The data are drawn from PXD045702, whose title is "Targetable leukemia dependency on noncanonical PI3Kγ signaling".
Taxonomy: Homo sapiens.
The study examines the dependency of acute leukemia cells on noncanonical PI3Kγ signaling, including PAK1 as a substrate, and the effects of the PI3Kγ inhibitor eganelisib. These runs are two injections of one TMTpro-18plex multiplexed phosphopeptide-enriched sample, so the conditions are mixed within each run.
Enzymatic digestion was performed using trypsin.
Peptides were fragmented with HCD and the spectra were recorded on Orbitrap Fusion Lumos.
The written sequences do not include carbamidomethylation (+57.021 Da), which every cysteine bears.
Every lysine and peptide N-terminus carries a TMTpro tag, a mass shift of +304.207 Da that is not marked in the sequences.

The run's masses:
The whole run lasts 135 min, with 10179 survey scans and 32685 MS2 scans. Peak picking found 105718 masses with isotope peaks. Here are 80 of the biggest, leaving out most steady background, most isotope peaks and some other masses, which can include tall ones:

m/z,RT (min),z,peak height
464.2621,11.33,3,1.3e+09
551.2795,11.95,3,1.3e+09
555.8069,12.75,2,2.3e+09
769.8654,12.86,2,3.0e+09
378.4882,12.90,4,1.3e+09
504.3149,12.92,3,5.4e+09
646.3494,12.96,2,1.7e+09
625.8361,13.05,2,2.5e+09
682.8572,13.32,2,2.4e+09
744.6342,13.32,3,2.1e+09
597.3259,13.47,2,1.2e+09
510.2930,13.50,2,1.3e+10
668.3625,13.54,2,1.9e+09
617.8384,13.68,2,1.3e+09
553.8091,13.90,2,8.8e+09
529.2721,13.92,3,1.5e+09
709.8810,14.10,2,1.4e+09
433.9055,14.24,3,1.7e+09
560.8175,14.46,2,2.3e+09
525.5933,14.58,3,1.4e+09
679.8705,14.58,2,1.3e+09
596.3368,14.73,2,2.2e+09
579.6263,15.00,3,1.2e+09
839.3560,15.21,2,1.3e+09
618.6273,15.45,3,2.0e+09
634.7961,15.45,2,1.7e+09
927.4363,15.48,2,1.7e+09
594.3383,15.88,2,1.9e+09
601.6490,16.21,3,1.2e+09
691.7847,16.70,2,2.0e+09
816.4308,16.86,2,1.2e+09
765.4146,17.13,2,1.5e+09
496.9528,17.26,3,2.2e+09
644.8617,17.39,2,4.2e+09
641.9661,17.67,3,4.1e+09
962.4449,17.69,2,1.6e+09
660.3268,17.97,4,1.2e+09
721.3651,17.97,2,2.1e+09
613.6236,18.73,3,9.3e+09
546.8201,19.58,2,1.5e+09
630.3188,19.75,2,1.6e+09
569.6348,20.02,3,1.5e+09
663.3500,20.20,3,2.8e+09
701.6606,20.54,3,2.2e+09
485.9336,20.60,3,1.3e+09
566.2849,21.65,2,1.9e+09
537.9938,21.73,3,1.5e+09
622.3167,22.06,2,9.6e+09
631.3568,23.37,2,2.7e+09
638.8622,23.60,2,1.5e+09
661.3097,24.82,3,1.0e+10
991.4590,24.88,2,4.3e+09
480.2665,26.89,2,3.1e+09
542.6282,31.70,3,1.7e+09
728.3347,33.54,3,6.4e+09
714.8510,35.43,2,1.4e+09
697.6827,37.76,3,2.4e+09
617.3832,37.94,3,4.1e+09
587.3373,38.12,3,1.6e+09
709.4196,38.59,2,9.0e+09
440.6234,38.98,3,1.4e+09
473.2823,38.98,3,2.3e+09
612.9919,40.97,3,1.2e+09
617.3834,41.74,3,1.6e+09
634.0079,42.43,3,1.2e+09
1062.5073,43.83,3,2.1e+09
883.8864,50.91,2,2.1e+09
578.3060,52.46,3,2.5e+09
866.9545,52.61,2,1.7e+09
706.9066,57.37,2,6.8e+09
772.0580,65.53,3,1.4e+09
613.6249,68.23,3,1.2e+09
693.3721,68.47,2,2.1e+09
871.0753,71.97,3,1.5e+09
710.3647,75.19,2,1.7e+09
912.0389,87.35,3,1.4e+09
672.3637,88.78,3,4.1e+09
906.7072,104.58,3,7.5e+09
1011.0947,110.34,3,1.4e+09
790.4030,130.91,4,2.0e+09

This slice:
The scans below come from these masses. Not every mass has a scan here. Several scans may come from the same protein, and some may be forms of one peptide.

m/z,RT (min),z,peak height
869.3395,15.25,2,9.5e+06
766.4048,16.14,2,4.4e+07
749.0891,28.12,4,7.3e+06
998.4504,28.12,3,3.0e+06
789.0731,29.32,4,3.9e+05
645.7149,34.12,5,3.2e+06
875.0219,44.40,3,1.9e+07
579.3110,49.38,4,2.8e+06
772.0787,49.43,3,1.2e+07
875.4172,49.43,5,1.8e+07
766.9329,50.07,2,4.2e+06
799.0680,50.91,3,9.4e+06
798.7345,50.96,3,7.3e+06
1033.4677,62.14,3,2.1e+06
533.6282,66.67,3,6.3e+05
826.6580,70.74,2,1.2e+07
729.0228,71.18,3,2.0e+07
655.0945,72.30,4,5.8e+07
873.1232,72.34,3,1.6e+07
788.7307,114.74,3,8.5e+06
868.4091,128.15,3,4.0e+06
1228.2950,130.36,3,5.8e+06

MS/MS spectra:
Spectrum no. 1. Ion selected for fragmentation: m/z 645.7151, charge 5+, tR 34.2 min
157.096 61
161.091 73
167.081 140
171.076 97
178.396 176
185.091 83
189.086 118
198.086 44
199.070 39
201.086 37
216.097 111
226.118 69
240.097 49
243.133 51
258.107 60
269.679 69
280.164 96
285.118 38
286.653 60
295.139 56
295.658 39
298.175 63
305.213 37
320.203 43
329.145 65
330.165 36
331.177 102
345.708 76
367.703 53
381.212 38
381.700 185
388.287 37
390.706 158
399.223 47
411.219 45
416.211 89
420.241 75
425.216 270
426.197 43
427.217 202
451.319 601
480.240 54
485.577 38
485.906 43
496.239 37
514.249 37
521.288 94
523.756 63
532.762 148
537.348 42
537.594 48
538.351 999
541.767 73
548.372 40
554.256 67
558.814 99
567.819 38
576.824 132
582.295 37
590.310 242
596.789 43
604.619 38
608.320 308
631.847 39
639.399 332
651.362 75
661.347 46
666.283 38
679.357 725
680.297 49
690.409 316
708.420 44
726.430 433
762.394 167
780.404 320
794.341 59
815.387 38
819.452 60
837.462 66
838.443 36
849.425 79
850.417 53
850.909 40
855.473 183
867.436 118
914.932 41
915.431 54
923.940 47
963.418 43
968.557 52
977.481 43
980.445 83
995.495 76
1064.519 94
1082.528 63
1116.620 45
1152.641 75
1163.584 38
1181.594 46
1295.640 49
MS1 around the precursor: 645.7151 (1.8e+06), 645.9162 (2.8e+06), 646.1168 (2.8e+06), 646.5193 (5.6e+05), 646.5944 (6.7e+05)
Top hit: DTSATSQSVNGS[+79.9663]PQAEQPSLESTSK
ID confidence: firm, 99%
Alternative assignments: n/a
Protein: Zinc finger C3HC-type protein 1 (ZC3HC1, Q86WB0)
Fragment annotation:
157.096 → internal PS-CO
161.091 → internal TS-CO
167.081 → internal PS-H2O
171.076 → internal TS-H2O
185.091 → internal PS
189.086 → internal TS
198.086 → internal SQ-H2O
201.086 → internal AE
216.097 → internal SQ
226.118 → internal PQ
240.097 → internal EQ-H2O
243.133 → internal LE
258.107 → internal EQ
269.679 → y2^2
280.164 → internal PSL-H2O
298.175 → internal PSL
305.213 → cleaved tag
320.203 → y3^2
329.145 → internal QAE
330.165 → internal SLE
420.241 → b1
426.197 → internal PQAE
427.217 → internal PSLE
451.319 → y1
514.249 → internal PSLES
521.288 → b2
538.351 → y2
554.256 → internal PQAEQ
567.819 → y8-H2O^2
576.824 → y8^2
590.310 → b3-H2O
608.320 → b3
631.847 → y9-H2O^2
639.399 → y3
651.362 → a4
661.347 → b4-H2O
679.357 → b4
708.420 → y4-H2O
726.430 → y4
762.394 → b5-H2O
780.404 → b5
837.462 → y5-H2O
838.443 → y5-NH3
849.425 → b6-H2O
855.473 → y5
867.436 → b6
968.557 → y6
977.481 → b7-H2O
995.495 → b7
1064.519 → b8-H2O
1082.528 → b8
1152.641 → y8
1163.584 → b9-H2O
1181.594 → b9
1295.640 → b10

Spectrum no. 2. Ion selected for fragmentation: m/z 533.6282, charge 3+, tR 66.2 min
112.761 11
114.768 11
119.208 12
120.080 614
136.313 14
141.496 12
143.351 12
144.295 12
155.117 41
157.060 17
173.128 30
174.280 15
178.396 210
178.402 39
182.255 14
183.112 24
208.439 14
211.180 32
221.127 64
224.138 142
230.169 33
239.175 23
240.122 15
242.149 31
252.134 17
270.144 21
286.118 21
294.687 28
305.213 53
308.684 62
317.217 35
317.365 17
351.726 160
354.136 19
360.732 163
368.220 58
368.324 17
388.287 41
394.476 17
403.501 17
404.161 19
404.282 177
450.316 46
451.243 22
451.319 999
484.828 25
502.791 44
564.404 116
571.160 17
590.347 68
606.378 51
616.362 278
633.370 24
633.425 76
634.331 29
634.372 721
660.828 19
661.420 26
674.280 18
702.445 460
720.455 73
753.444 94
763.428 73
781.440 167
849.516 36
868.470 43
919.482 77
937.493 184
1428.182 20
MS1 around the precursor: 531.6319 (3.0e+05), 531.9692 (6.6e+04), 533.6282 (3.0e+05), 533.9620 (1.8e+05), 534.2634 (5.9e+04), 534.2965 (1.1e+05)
Top hit: VETFSS[+79.9663]LK
ID confidence: firm, 99%
Alternative assignments: n/a
Protein: Zinc finger C3HC-type protein 1 (ZC3HC1, Q86WB0)
Fragment annotation:
120.080 → immonium F
305.213 → cleaved tag
317.217 → y3-H3PO4^2
360.732 → y4-H3PO4^2
404.282 → b1
451.319 → y1
564.404 → y2
606.378 → a3
616.362 → b3-H2O
633.425 → y3-H3PO4
634.372 → b3
720.455 → y4-H3PO4
753.444 → a4
763.428 → b4-H2O
781.440 → b4
868.470 → b5
937.493 → b6-H3PO4

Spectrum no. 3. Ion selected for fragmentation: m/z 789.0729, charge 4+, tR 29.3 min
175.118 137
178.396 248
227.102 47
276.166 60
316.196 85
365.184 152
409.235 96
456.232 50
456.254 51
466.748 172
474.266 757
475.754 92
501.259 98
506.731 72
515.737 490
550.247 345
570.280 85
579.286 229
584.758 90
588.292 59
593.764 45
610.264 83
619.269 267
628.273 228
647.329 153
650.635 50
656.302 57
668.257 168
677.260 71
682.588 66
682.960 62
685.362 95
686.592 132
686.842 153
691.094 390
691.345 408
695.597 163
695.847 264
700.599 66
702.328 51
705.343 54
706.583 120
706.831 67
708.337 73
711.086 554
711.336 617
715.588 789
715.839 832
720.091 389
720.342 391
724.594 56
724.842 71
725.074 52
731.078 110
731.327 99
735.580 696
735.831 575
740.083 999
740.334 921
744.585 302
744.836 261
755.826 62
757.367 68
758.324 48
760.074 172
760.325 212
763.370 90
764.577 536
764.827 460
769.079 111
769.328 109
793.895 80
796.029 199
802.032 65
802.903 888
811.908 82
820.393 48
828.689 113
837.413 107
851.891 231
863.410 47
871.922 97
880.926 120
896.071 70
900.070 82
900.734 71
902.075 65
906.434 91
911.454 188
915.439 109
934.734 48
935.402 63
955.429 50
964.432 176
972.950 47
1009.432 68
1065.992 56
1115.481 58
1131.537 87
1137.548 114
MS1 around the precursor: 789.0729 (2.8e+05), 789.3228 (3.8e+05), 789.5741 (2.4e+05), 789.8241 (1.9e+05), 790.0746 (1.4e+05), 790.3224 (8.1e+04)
Top hit: T[+79.9663]RSWDS[+79.9663]SS[+79.9663]PVDRPEPEAAS[+79.9663]PTTR
ID confidence: fair, 65%
Alternative assignments: TRS[+79.9663]WDS[+79.9663]SS[+79.9663]PVDRPEPEAAS[+79.9663]PTTR, speculative, 25%
Protein: Zinc finger C3HC-type protein 1 (ZC3HC1, Q86WB0)
Fragment annotation, assuming the first:
175.118 → y1
276.166 → y2
316.196 → b3-H3PO4^2
365.184 → b3^2
409.235 → b4-H3PO4^2
456.232 → y9-H3PO4^2
456.254 → y4-H2O
466.748 → b5-H3PO4^2
474.266 → y4
506.731 → b5-H2O^2
515.737 → b5^2
550.247 → b6-H3PO4^2
593.764 → b7-H3PO4^2
647.329 → y12-H3PO4^2
677.260 → b8-H3PO4^2
685.362 → y7-H3PO4
764.577 → precursor-H3PO4^4
764.827 → precursor-H3PO4^4 13C
802.903 → y15-H3PO4^2
851.891 → y15^2
911.454 → y9-H3PO4
915.439 → b4
1009.432 → y9
1137.548 → y11-H3PO4

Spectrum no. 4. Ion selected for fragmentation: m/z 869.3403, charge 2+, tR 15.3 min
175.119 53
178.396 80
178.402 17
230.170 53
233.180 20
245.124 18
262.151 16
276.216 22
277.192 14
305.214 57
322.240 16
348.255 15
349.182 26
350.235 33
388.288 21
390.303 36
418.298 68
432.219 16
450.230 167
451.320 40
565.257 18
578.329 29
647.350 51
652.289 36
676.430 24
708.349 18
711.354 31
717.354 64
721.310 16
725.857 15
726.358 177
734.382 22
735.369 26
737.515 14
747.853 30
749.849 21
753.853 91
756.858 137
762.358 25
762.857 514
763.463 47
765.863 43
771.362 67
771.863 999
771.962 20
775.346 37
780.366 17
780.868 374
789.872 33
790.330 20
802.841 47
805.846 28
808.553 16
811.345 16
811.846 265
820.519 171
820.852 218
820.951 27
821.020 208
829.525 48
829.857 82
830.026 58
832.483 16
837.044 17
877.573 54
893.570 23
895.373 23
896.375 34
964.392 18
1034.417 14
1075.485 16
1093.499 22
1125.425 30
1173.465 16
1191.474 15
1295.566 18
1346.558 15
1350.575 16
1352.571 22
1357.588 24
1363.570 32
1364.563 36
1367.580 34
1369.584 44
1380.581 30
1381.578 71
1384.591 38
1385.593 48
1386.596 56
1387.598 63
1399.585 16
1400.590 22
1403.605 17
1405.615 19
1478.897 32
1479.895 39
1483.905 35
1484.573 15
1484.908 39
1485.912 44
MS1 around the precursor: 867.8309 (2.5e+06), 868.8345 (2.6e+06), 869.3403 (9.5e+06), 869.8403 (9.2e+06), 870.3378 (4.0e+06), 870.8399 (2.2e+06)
Top hit: LCS[+79.9663]SSS[+79.9663]SDTSSR
ID confidence: fair, 65%
Alternative assignments: LCS[+79.9663]SS[+79.9663]SSDTSSR, speculative, 20%
Protein: Zinc finger C3HC-type protein 1 (ZC3HC1, Q86WB0)
Fragment annotation, assuming the first:
175.119 → y1
245.124 → y2-NH3
262.151 → y2
305.214 → cleaved tag
349.182 → y3
390.303 → a1
418.298 → b1
432.219 → y4-H2O
450.230 → y4
565.257 → y5
578.329 → b2
647.350 → b3-H3PO4
652.289 → y6
721.310 → y7-H3PO4
734.382 → b4-H3PO4
895.373 → y9-H3PO4

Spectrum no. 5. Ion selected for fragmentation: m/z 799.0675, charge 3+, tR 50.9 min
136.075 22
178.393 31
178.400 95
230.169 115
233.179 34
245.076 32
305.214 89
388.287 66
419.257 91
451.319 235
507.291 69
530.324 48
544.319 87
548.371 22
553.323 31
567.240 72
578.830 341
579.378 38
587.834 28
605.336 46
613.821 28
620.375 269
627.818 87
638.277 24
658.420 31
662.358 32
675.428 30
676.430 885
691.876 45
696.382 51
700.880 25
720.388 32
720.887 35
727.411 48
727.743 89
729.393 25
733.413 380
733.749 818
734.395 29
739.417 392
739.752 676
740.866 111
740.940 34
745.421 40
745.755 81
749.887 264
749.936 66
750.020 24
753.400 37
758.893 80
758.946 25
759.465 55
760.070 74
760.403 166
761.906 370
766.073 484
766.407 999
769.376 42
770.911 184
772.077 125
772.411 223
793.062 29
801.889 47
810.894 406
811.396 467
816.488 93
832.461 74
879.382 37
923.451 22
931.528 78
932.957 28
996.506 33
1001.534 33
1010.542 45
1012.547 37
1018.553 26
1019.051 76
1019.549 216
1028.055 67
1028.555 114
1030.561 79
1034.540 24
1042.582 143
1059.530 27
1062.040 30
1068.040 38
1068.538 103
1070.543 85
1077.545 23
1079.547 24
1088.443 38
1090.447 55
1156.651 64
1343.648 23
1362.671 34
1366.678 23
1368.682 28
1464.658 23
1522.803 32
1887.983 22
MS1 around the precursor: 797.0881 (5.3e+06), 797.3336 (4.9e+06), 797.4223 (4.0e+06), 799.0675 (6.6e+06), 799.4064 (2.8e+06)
Top hit: NWGAVVRS[+79.9663]PEGT[+79.9663]PQK at M+1
ID confidence: firm, 99%
Alternative assignments: n/a
Protein: Zinc finger C3HC-type protein 1 (ZC3HC1, Q86WB0)
Fragment annotation:
305.214 → cleaved tag
419.257 → b1
451.319 → y1
544.319 → b7^2
578.830 → b8-H3PO4^2
579.378 → y2
605.336 → b2
627.818 → b8^2
658.420 → y3-H2O
662.358 → b3
676.430 → y3
691.876 → b10-H3PO4^2
720.388 → b11-H3PO4^2
720.887 → b11-H3PO4^2 13C
740.866 → b10^2
759.465 → y4-H3PO4
766.073 → precursor-H3PO4^3
766.407 → precursor-H3PO4^3 13C
769.376 → b11^2
793.062 → precursor-NH3^3
810.894 → b12-H3PO4^2
811.396 → b12-H3PO4^2 13C
816.488 → y5-H3PO4
832.461 → b5
923.451 → b14-H3PO4^2
931.528 → b6
1042.582 → y7-H3PO4
1156.651 → b8-H3PO4

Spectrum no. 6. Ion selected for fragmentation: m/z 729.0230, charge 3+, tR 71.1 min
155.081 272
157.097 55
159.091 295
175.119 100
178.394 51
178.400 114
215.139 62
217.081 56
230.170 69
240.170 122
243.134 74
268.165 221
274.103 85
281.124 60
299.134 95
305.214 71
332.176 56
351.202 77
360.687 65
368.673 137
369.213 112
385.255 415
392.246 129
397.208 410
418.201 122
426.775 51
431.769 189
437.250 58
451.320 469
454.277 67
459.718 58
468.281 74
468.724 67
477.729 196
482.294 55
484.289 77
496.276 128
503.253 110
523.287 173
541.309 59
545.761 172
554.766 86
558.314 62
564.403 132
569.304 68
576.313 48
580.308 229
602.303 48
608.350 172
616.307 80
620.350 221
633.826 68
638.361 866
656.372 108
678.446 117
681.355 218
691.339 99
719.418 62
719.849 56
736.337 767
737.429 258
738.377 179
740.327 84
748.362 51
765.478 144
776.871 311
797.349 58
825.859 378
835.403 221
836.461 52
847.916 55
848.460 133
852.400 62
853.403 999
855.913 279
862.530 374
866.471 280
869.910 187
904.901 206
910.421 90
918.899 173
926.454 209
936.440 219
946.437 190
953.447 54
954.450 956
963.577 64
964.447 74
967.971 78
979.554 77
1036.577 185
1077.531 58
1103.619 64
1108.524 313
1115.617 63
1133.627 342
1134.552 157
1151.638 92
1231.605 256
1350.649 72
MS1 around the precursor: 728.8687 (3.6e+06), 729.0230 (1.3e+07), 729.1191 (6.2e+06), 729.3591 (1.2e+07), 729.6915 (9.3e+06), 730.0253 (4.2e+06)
Top hit: SMGTGDTPGLEVPSS[+79.9663]PLR
ID confidence: good, 95%
Alternative assignments: n/a
Protein: Zinc finger C3HC-type protein 1 (ZC3HC1, Q86WB0)
Fragment annotation:
155.081 → internal PG
175.119 → y1
215.139 → internal LE-CO
217.081 → internal DT
243.134 → internal LE
268.165 → internal PGL
274.103 → internal TGD
305.214 → cleaved tag
368.673 → y6^2
369.213 → internal TPGL
385.255 → y3
392.246 → b1
397.208 → internal PGLE
454.277 → y4-H3PO4
496.276 → internal PGLEV
523.287 → b2
541.309 → y5-H3PO4
580.308 → b3
616.307 → y11^2
638.361 → y6-H3PO4
681.355 → b4
736.337 → y6
737.429 → y7-H3PO4
738.377 → b5
835.403 → y7
853.403 → b6
866.471 → y8-H3PO4
926.454 → a7
936.440 → b7-H2O
946.437 → y8-H2O
954.450 → b7
964.447 → y8
979.554 → y9-H3PO4
1036.577 → y10-H3PO4
1077.531 → y9
1108.524 → b9
1133.627 → y11-H3PO4
1134.552 → y10
1231.605 → y11
1350.649 → b11

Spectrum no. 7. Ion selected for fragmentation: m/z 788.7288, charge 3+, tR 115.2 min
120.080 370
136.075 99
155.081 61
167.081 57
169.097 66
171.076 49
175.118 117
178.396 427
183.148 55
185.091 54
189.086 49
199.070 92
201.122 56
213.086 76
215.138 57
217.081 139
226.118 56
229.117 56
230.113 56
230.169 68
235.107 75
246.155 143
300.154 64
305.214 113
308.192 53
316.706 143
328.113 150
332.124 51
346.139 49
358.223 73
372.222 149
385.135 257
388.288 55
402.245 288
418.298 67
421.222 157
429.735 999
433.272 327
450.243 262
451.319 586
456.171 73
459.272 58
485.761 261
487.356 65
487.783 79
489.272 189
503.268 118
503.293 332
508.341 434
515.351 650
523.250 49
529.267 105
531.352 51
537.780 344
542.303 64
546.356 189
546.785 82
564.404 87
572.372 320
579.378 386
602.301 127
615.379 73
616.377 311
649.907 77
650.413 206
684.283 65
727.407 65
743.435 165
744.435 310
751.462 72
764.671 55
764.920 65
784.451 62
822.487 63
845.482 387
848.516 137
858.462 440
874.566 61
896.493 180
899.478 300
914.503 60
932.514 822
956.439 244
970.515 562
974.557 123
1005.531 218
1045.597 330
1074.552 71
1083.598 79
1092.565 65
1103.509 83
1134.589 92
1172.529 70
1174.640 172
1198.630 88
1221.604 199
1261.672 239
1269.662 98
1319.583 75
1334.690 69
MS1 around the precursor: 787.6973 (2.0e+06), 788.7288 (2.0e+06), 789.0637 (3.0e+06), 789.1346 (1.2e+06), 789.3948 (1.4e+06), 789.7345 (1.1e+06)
Top hit: QIS[+79.9663]QDFSELSTQLTGVAR
ID confidence: firm, 99%
Alternative assignments: n/a
Protein: Vacuolar fusion protein MON1 homolog A (MON1A, Q86VX9)
Fragment annotation:
120.080 → immonium F
175.118 → y1
246.155 → y2
305.214 → cleaved tag
402.245 → y4
433.272 → b1
503.293 → y5
546.356 → b2
615.379 → b3-H3PO4
616.377 → y6
727.407 → y7-NH3
743.435 → b4-H3PO4
744.435 → y7
845.482 → y8
858.462 → b5-H3PO4
914.503 → y9-H2O
932.514 → y9
956.439 → b5
1005.531 → b6-H3PO4
1045.597 → y10
1092.565 → b7-H3PO4
1103.509 → b6
1172.529 → b7-H2O
1174.640 → y11
1221.604 → b8-H3PO4
1261.672 → y12
1319.583 → b8
1334.690 → b9-H3PO4

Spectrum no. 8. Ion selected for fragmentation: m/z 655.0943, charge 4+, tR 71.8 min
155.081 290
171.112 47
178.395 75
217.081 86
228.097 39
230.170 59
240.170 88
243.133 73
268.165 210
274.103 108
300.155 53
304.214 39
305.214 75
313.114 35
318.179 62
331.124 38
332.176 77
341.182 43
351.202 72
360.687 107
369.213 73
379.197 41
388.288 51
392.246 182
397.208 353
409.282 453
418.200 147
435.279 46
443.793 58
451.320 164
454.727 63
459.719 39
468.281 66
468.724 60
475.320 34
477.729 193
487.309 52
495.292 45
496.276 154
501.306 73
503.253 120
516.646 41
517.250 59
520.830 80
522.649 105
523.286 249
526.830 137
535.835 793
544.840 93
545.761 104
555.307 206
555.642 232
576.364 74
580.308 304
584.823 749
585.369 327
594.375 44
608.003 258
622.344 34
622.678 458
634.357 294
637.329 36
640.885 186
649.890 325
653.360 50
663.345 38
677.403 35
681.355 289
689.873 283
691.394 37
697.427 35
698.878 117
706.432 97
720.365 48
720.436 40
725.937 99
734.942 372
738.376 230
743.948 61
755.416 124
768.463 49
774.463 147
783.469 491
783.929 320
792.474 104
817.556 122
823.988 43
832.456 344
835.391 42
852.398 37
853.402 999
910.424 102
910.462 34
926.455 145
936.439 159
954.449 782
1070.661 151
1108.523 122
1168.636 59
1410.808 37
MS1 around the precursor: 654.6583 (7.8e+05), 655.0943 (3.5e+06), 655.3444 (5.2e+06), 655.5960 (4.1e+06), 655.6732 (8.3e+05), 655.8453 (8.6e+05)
Relative to scan 6, this peptide measures about 432.30 Da heavier. Recurring here: scan 6's b1, b2, b3, b4, b5, b6, b7 and b9. Shifted by that mass, divided by the ion's charge: scan 6's y3 to 817.556 (y4 here), y6 to 1168.636 (y7 here), y6^2 to 584.823 (y7^2 here), y11^2 to 832.456 (y12^2 here).
Top hit: SMGTGDTPGLEVPSS[+79.9663]PLRK
ID confidence: firm, 98%
Alternative assignments: n/a
Protein: Zinc finger C3HC-type protein 1 (ZC3HC1, Q86WB0)
Fragment annotation:
155.081 → internal PG
171.112 → internal GL
217.081 → internal DT
243.133 → internal LE
268.165 → internal PGL
274.103 → internal TGD
300.155 → internal GLE
304.214 → y2^2
305.214 → cleaved tag
331.124 → internal GTGD
369.213 → internal TPGL
392.246 → b1
397.208 → internal PGLE
409.282 → y4^2
443.793 → y5-H3PO4^2
451.320 → y1
487.309 → y6-H3PO4^2
495.292 → a2
496.276 → internal PGLEV
523.286 → b2
535.835 → y7-H3PO4^2
555.307 → y12^3
555.642 → y12^3 13C
580.308 → b3
584.823 → y7^2
585.369 → y8-H3PO4^2
634.357 → y8^2
649.890 → y9-H3PO4^2
653.360 → a4
663.345 → b4-H2O
681.355 → b4
689.873 → y9-H2O^2
698.878 → y9^2
706.432 → y10-H3PO4^2
720.365 → b5-H2O
734.942 → y11-H3PO4^2
738.376 → b5
755.416 → y10^2
783.469 → y12-H3PO4^2
783.929 → y11^2
817.556 → y4
832.456 → y12^2
835.391 → b6-H2O
853.402 → b6
926.455 → a7
936.439 → b7-H2O
954.449 → b7
1070.661 → y7-H3PO4
1108.523 → b9
1168.636 → y7

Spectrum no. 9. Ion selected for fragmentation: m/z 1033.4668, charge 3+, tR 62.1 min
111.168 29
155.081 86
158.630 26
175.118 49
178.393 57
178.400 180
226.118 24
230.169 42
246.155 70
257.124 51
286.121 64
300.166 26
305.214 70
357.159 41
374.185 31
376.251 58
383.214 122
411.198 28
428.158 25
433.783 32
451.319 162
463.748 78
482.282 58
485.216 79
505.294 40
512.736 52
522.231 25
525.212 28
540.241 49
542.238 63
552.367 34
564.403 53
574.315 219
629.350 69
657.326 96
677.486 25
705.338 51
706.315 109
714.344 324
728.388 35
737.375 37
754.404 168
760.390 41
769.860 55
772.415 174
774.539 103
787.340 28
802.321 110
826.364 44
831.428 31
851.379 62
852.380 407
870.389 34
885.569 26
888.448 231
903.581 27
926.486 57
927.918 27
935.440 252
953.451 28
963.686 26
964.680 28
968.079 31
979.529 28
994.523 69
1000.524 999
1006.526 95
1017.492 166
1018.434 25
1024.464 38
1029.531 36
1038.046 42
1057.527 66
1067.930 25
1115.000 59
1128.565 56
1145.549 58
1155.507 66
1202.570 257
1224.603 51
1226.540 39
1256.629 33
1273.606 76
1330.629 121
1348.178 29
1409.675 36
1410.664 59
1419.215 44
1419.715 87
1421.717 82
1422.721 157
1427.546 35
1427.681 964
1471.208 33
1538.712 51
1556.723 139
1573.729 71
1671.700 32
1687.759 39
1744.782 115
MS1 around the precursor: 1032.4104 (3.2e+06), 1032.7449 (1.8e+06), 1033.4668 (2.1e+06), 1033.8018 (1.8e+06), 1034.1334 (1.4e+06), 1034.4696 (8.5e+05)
Top hit: AES[+79.9663]PTPGMAQGMEPGAGQEGAMFVHAR
ID confidence: firm, 99%
Alternative assignments: n/a
Protein: Vacuolar fusion protein MON1 homolog A (MON1A, Q86VX9)
Fragment annotation:
155.081 → internal PG
175.118 → y1
226.118 → internal PGA
246.155 → y2
257.124 → internal AQG
286.121 → internal PGM
305.214 → cleaved tag
357.159 → internal PGMA
376.251 → b1
383.214 → y3
411.198 → internal PGAGQ
482.282 → y4
485.216 → internal PGMAQ
505.294 → b2
540.241 → internal PGAGQE
542.238 → internal PGMAQG
574.315 → b3-H3PO4
629.350 → y5
705.338 → y14-H2O^2
714.344 → y14^2
760.390 → y6
769.860 → y15-H2O^2
772.415 → b5-H3PO4
831.428 → y7
852.380 → b5-H2O
870.389 → b5
888.448 → y8
926.486 → b7-H3PO4
927.918 → y18-H2O^2
1017.492 → y9
1024.464 → b7
1057.527 → b8-H3PO4
1115.000 → y22^2
1128.565 → b9-H3PO4
1145.549 → y10
1155.507 → b8
1202.570 → y11
1226.540 → b9
1256.629 → b10-H3PO4
1273.606 → y12
1330.629 → y13
1409.675 → y14-H2O
1410.664 → y14-NH3
1427.681 → y14
1538.712 → y15-H2O
1556.723 → y15
1573.729 → b13-H3PO4
1671.700 → b13
1687.759 → y16
1744.782 → y17

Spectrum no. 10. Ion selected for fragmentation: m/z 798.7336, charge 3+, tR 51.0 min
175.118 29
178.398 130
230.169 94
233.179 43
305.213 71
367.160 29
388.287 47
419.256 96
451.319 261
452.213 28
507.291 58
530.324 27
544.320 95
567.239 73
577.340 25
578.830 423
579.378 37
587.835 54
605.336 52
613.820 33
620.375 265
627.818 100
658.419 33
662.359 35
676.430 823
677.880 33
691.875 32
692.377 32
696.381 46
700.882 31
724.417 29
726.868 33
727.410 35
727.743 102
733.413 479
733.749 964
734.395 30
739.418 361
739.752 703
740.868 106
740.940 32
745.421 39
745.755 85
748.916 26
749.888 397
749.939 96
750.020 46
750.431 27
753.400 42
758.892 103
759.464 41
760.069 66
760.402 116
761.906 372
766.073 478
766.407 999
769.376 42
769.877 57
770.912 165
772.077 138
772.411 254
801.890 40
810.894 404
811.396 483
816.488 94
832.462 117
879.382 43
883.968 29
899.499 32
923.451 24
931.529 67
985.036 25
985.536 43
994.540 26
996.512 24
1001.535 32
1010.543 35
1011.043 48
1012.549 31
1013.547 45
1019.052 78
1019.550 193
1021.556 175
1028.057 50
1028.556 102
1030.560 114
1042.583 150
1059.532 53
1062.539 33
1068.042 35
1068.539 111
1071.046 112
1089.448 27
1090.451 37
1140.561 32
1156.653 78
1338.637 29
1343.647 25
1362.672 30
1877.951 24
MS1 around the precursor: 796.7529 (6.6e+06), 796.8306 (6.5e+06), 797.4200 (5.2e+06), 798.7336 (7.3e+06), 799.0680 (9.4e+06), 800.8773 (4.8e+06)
Top hit: NWGAVVRS[+79.9663]PEGT[+79.9663]PQK
ID confidence: firm, 99%
Alternative assignments: n/a
Protein: Zinc finger C3HC-type protein 1 (ZC3HC1, Q86WB0)
Fragment annotation:
305.213 → cleaved tag
419.256 → b1
451.319 → y1
544.320 → b7^2
577.340 → a2
578.830 → b8-H3PO4^2
579.378 → y2
605.336 → b2
627.818 → b8^2
658.419 → y3-H2O
662.359 → b3
676.430 → y3
691.875 → b10-H3PO4^2
692.377 → b10-H3PO4^2 13C
740.868 → b10^2
759.464 → y4-H3PO4
766.073 → precursor-H3PO4^3
766.407 → precursor-H3PO4^3 13C
769.376 → b11^2
769.877 → b11^2 13C
810.894 → b12-H3PO4^2
811.396 → b12-H3PO4^2 13C
816.488 → y5-H3PO4
832.462 → b5
923.451 → b14-H3PO4^2
931.529 → b6
1042.583 → y7-H3PO4
1140.561 → y7
1156.653 → b8-H3PO4
1877.951 → y14-H3PO4

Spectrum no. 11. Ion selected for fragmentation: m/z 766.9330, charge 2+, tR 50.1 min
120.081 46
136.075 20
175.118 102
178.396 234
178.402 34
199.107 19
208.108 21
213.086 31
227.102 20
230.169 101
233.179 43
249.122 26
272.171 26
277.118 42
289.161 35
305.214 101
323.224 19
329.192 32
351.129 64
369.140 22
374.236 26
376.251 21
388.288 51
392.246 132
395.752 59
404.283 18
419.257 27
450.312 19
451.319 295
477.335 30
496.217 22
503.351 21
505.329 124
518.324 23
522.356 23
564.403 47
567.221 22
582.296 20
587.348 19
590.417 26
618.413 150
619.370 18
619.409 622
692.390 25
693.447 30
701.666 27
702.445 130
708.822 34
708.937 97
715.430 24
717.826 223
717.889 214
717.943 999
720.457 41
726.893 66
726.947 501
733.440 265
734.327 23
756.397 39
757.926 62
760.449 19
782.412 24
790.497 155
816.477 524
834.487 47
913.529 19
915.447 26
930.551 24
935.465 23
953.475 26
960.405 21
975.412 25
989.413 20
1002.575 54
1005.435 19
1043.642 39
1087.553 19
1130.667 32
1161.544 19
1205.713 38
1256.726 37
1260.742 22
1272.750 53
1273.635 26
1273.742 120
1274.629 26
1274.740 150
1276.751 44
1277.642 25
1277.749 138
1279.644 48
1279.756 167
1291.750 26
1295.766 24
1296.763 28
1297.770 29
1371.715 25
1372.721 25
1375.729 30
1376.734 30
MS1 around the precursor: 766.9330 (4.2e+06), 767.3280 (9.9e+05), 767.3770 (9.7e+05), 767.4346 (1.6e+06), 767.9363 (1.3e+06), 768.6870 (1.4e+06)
Top hit: SLLDT[+79.9663]PAK
ID confidence: firm, 99%
Alternative assignments: n/a
Protein: Methylcytosine dioxygenase TET3 (TET3, O43151)
Fragment annotation:
305.214 → cleaved tag
392.246 → b1
451.319 → y1
477.335 → a2
505.329 → b2
522.356 → y2
590.417 → a3
618.413 → b3
619.409 → y3
702.445 → y4-H3PO4
715.430 → b4-H2O
717.943 → precursor-H3PO4^2
733.440 → b4
757.926 → precursor-H2O^2
782.412 → y4-H2O
816.477 → b5-H3PO4
913.529 → b6-H3PO4
915.447 → y5
930.551 → y6-H3PO4
1043.642 → y7-H3PO4

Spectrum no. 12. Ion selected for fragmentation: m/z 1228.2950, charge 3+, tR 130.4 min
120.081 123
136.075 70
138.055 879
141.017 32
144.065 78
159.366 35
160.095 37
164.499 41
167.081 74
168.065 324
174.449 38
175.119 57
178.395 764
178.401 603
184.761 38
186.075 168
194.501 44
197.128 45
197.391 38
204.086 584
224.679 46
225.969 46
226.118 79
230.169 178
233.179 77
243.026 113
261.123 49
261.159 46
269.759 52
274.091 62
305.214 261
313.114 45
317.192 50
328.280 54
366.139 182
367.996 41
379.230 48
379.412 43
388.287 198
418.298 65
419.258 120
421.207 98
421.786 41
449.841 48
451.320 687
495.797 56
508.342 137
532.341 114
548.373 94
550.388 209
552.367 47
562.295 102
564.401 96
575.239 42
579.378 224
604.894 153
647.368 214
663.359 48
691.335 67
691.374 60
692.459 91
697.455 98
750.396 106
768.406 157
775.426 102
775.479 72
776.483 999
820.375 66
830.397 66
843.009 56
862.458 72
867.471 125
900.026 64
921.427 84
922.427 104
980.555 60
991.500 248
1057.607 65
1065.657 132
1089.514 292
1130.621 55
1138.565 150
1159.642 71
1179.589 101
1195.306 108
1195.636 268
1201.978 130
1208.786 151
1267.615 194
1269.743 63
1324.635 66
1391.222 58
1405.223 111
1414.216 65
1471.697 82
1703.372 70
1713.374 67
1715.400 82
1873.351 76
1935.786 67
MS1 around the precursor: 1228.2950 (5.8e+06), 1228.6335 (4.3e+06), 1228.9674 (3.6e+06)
Top hit: NIDQSEFEGFS[+79.9663]FVNSEFLKPEVK
ID confidence: good, 95%
Alternative assignments: NIDQSEFEGFSFVNS[+79.9663]EFLKPEVK, speculative, 5%
Protein: a variant or close relative of Protein kinase C alpha type (PRKCA, P17252)
Fragment annotation, assuming the first:
120.081 → immonium F
305.214 → cleaved tag
419.258 → b1
451.320 → y1
532.341 → b2
550.388 → y2
604.894 → y5^2
647.368 → b3
775.426 → b4
776.483 → y4
843.009 → y9^2
862.458 → b5
900.026 → y10^2
991.500 → b6
1057.607 → y13-H3PO4^2
1138.565 → b7
1195.636 → precursor-H3PO4^3
1208.786 → y5
1267.615 → b8
1324.635 → b9
1405.223 → b19-H3PO4^2
1471.697 → b10

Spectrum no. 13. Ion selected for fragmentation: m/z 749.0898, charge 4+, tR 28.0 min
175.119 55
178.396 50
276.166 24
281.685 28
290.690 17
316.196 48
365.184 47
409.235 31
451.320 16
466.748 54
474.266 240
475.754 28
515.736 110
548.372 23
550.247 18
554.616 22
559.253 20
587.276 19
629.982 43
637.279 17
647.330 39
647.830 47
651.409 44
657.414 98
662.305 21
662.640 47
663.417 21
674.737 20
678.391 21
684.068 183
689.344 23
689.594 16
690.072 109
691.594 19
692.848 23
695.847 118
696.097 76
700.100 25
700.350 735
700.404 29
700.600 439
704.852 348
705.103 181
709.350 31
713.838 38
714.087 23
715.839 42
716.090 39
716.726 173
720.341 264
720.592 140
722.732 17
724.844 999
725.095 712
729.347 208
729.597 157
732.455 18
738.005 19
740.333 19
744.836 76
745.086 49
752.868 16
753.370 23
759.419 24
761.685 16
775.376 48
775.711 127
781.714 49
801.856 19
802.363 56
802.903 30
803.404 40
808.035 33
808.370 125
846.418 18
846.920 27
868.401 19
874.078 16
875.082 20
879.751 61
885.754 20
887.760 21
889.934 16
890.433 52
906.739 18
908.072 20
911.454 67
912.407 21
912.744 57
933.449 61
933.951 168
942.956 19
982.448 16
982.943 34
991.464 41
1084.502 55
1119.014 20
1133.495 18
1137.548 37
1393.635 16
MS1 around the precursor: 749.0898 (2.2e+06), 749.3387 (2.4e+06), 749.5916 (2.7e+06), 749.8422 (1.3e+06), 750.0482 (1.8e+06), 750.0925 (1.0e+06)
Top hit: TRS[+79.9663]WDSSSPVDRPEPEAAS[+79.9663]PTTR
ID confidence: good, 85%
Alternative assignments: T[+79.9663]RSWDSSSPVDRPEPEAAS[+79.9663]PTTR, speculative, 15%
Protein: Zinc finger C3HC-type protein 1 (ZC3HC1, Q86WB0)
Fragment annotation, assuming the first:
175.119 → y1
276.166 → y2
281.685 → b2^2
316.196 → b3-H3PO4^2
365.184 → b3^2
409.235 → b4-H3PO4^2
466.748 → b5-H3PO4^2
474.266 → y4
515.736 → b5^2
550.247 → b6-H2O^2
559.253 → b6^2
637.279 → b8-H2O^2
647.330 → y12-H3PO4^2
647.830 → y12-H3PO4^2 13C
662.305 → b14^3
662.640 → b14^3 13C
744.836 → precursor-NH3^4
745.086 → precursor-NH3^4 13C
752.868 → b11-H3PO4^2
753.370 → b11-H3PO4^2 13C
801.856 → b11^2
802.903 → y15-H3PO4^2
803.404 → y15-H3PO4^2 13C
846.418 → y16-H3PO4^2
846.920 → y16-H3PO4^2 13C
889.934 → y17-H3PO4^2
911.454 → y9-H3PO4
933.449 → y18-H3PO4^2
982.448 → y18^2
982.943 → y18^2 13C
1137.548 → y11-H3PO4

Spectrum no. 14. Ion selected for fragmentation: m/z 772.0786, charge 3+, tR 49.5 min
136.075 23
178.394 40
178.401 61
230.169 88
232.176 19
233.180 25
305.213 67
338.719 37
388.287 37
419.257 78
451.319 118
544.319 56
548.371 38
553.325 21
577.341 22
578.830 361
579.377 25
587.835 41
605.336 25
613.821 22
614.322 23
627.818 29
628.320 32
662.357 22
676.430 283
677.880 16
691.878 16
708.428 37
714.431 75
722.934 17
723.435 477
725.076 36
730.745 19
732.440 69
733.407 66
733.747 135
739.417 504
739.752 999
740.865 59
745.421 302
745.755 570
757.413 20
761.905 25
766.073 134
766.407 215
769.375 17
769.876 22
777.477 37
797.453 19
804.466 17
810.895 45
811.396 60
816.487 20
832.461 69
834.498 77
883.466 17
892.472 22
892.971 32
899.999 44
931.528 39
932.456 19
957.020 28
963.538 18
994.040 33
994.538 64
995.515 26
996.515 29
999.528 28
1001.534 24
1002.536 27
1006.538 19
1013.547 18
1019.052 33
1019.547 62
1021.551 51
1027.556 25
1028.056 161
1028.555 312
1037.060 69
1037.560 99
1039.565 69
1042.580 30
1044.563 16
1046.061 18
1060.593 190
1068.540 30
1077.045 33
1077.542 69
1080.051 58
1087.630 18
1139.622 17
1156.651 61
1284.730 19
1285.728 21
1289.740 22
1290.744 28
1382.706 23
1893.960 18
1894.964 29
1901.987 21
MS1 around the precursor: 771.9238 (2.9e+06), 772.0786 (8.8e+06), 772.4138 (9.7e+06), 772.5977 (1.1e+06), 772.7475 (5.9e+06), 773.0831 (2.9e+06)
Relative to scan 10, this peptide measures about 79.96 Da lighter. Shared peaks include that scan's b6, b7^2, b8^2, b10^2, b11^2, y1, y2 and y3. Shifted by that mass: that scan's y7 to 1060.593.
Top hit: NWGAVVRS[+79.9663]PEGTPQK
ID confidence: firm, 99%
Alternative assignments: n/a
Protein: Zinc finger C3HC-type protein 1 (ZC3HC1, Q86WB0)
Fragment annotation:
305.213 → cleaved tag
338.719 → y3^2
419.257 → b1
451.319 → y1
544.319 → b7^2
577.341 → a2
578.830 → b8-H3PO4^2
579.377 → y2
605.336 → b2
627.818 → b8^2
628.320 → b8^2 13C
662.357 → b3
676.430 → y3
691.878 → b10-H3PO4^2
739.417 → precursor-H3PO4^3
739.752 → precursor-H3PO4^3 13C
740.865 → b10^2
766.073 → precursor-H2O^3
766.407 → precursor-NH3^3
769.375 → b11^2
769.876 → b11^2 13C
777.477 → y4
804.466 → a5
810.895 → b12-H2O^2
811.396 → b12-H2O^2 13C
816.487 → y5-H2O
832.461 → b5
834.498 → y5
883.466 → b14-H3PO4^2
931.528 → b6
932.456 → b14^2
963.538 → y6
1042.580 → y7-H2O
1060.593 → y7
1087.630 → b7
1156.651 → b8-H3PO4

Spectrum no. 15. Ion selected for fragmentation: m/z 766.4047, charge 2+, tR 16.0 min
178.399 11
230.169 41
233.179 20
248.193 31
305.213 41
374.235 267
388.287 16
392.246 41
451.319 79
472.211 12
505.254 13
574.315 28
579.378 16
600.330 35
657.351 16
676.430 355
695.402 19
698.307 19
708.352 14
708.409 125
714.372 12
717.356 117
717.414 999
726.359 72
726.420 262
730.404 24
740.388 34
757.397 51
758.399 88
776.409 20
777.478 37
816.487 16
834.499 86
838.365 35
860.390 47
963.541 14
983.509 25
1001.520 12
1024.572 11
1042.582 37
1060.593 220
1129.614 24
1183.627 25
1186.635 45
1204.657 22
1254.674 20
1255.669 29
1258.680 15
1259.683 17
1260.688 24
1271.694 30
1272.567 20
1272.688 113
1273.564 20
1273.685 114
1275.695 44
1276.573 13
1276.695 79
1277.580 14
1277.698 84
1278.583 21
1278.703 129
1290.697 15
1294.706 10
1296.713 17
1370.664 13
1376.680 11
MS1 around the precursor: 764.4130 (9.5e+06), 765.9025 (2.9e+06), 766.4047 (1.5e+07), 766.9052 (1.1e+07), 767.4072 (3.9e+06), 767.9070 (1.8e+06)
Compared with scan 14, this peptide measures about 782.42 Da lighter. Recurring here: that scan's y1, y2, y3, y4, y5, y6 and y7.
Top hit: S[+79.9663]PEGTPQK
ID confidence: firm, 99%
Alternative assignments: n/a
Protein: Zinc finger C3HC-type protein 1 (ZC3HC1, Q86WB0)
Fragment annotation:
305.213 → cleaved tag
451.319 → y1
472.211 → b1
579.378 → y2
600.330 → b3-H3PO4
657.351 → b4-H3PO4
676.430 → y3
698.307 → b3
717.414 → precursor-H3PO4^2
757.397 → precursor-H2O^2
758.399 → b5-H3PO4
777.478 → y4
816.487 → y5-H2O
834.499 → y5
838.365 → b5-H2O
963.541 → y6
983.509 → b7-H3PO4
1042.582 → y7-H2O
1060.593 → y7

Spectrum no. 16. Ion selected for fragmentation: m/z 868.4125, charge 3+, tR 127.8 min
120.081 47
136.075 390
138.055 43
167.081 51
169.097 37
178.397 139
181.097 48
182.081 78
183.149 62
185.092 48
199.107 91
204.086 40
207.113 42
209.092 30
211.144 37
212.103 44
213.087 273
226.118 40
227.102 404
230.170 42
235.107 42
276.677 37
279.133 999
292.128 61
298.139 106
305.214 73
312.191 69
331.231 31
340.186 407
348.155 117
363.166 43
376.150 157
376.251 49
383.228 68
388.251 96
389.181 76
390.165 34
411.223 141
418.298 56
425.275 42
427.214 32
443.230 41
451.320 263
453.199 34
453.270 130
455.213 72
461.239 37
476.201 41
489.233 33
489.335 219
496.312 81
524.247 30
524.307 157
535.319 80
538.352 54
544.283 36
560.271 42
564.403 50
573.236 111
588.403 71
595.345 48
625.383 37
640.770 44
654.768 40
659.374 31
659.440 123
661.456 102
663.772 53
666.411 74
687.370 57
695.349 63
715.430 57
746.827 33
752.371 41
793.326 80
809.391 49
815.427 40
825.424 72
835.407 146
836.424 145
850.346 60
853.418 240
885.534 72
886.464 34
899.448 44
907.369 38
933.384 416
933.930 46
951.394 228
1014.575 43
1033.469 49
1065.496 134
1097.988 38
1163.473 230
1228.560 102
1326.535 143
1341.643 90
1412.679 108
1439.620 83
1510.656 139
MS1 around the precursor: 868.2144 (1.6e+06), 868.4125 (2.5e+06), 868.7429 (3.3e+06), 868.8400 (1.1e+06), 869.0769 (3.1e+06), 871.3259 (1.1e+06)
Top hit: T[+79.9663]FCGTPDYIAPEIIAYQPY
ID confidence: firm, 99%
Alternative assignments: n/a
Protein: Protein kinase C alpha type (PRKCA, P17252) (or a close relative)
Fragment annotation:
120.081 → immonium F
136.075 → immonium Y
182.081 → y1
279.133 → y2
298.139 → internal APE
305.214 → cleaved tag
340.186 → internal PEI
363.166 → internal AYQ
376.150 → internal PDY
389.181 → y3-H2O
390.165 → y3-NH3
411.223 → internal IAPE
453.270 → internal PEII
489.233 → internal PDYI
524.307 → internal PEIIA
535.319 → b2-H3PO4
560.271 → internal PDYIA
687.370 → internal PEIIAY
695.349 → b3-H3PO4
752.371 → b4-H3PO4
793.326 → b3
850.346 → b4
853.418 → b5-H3PO4
933.384 → b5-H2O
951.394 → b5
1065.496 → b7-H3PO4
1163.473 → b7
1228.560 → b8-H3PO4
1326.535 → b8
1341.643 → b9-H3PO4
1412.679 → b10-H3PO4
1439.620 → b9
1510.656 → b10

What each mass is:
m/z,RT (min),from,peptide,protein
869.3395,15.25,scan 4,LCS[+79.9663]SSS[+79.9663]SDTSSR (site uncertain),ZC3HC1
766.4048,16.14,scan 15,S[+79.9663]PEGTPQK,ZC3HC1
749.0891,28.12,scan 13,TRS[+79.9663]WDSSSPVDRPEPEAAS[+79.9663]PTTR (site uncertain),ZC3HC1
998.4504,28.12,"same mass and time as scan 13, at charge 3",TRS[+79.9663]WDSSSPVDRPEPEAAS[+79.9663]PTTR (site uncertain),ZC3HC1
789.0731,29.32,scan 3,T[+79.9663]RSWDS[+79.9663]SS[+79.9663]PVDRPEPEAAS[+79.9663]PTTR (site uncertain),ZC3HC1
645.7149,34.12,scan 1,DTSATSQSVNGS[+79.9663]PQAEQPSLESTSK,ZC3HC1
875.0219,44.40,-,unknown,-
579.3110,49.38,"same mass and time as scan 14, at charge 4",NWGAVVRS[+79.9663]PEGTPQK,ZC3HC1
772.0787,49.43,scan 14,NWGAVVRS[+79.9663]PEGTPQK,ZC3HC1
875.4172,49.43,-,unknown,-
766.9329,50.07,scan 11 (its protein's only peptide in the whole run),SLLDT[+79.9663]PAK,TET3 (rests on one peptide)
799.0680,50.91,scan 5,NWGAVVRS[+79.9663]PEGT[+79.9663]PQK at M+1,ZC3HC1
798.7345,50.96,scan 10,NWGAVVRS[+79.9663]PEGT[+79.9663]PQK,ZC3HC1
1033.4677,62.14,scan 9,AES[+79.9663]PTPGMAQGMEPGAGQEGAMFVHAR,MON1A
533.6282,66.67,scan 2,VETFSS[+79.9663]LK,ZC3HC1
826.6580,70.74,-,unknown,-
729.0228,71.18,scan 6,SMGTGDTPGLEVPSS[+79.9663]PLR,ZC3HC1
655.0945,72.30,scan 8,SMGTGDTPGLEVPSS[+79.9663]PLRK,ZC3HC1
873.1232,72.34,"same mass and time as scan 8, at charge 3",SMGTGDTPGLEVPSS[+79.9663]PLRK,ZC3HC1
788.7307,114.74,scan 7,QIS[+79.9663]QDFSELSTQLTGVAR,MON1A
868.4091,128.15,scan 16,T[+79.9663]FCGTPDYIAPEIIAYQPY,PRKCA (or a close relative)
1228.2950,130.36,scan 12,NIDQSEFEGFS[+79.9663]FVNSEFLKPEVK (site uncertain),a variant or close relative of PRKCA

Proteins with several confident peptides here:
- Scans 1, 2, 3, 4, 5, 6, 8, 10, 13, 14 and 15: 8 peptides of Zinc finger C3HC-type protein 1 (ZC3HC1, Q86WB0). These scans cover residues 17-31, 51-75, 82-89, 352-374, 381-399 and 405-416 of its 502 residues.
- Scans 7 and 9: 2 peptides of Vacuolar fusion protein MON1 homolog A (MON1A, Q86VX9). These scans cover residues 126-152 and 186-203 of its 652 residues.
- Scans 12 and 16: 2 peptides of Protein kinase C alpha type (PRKCA, P17252) or of its close relatives.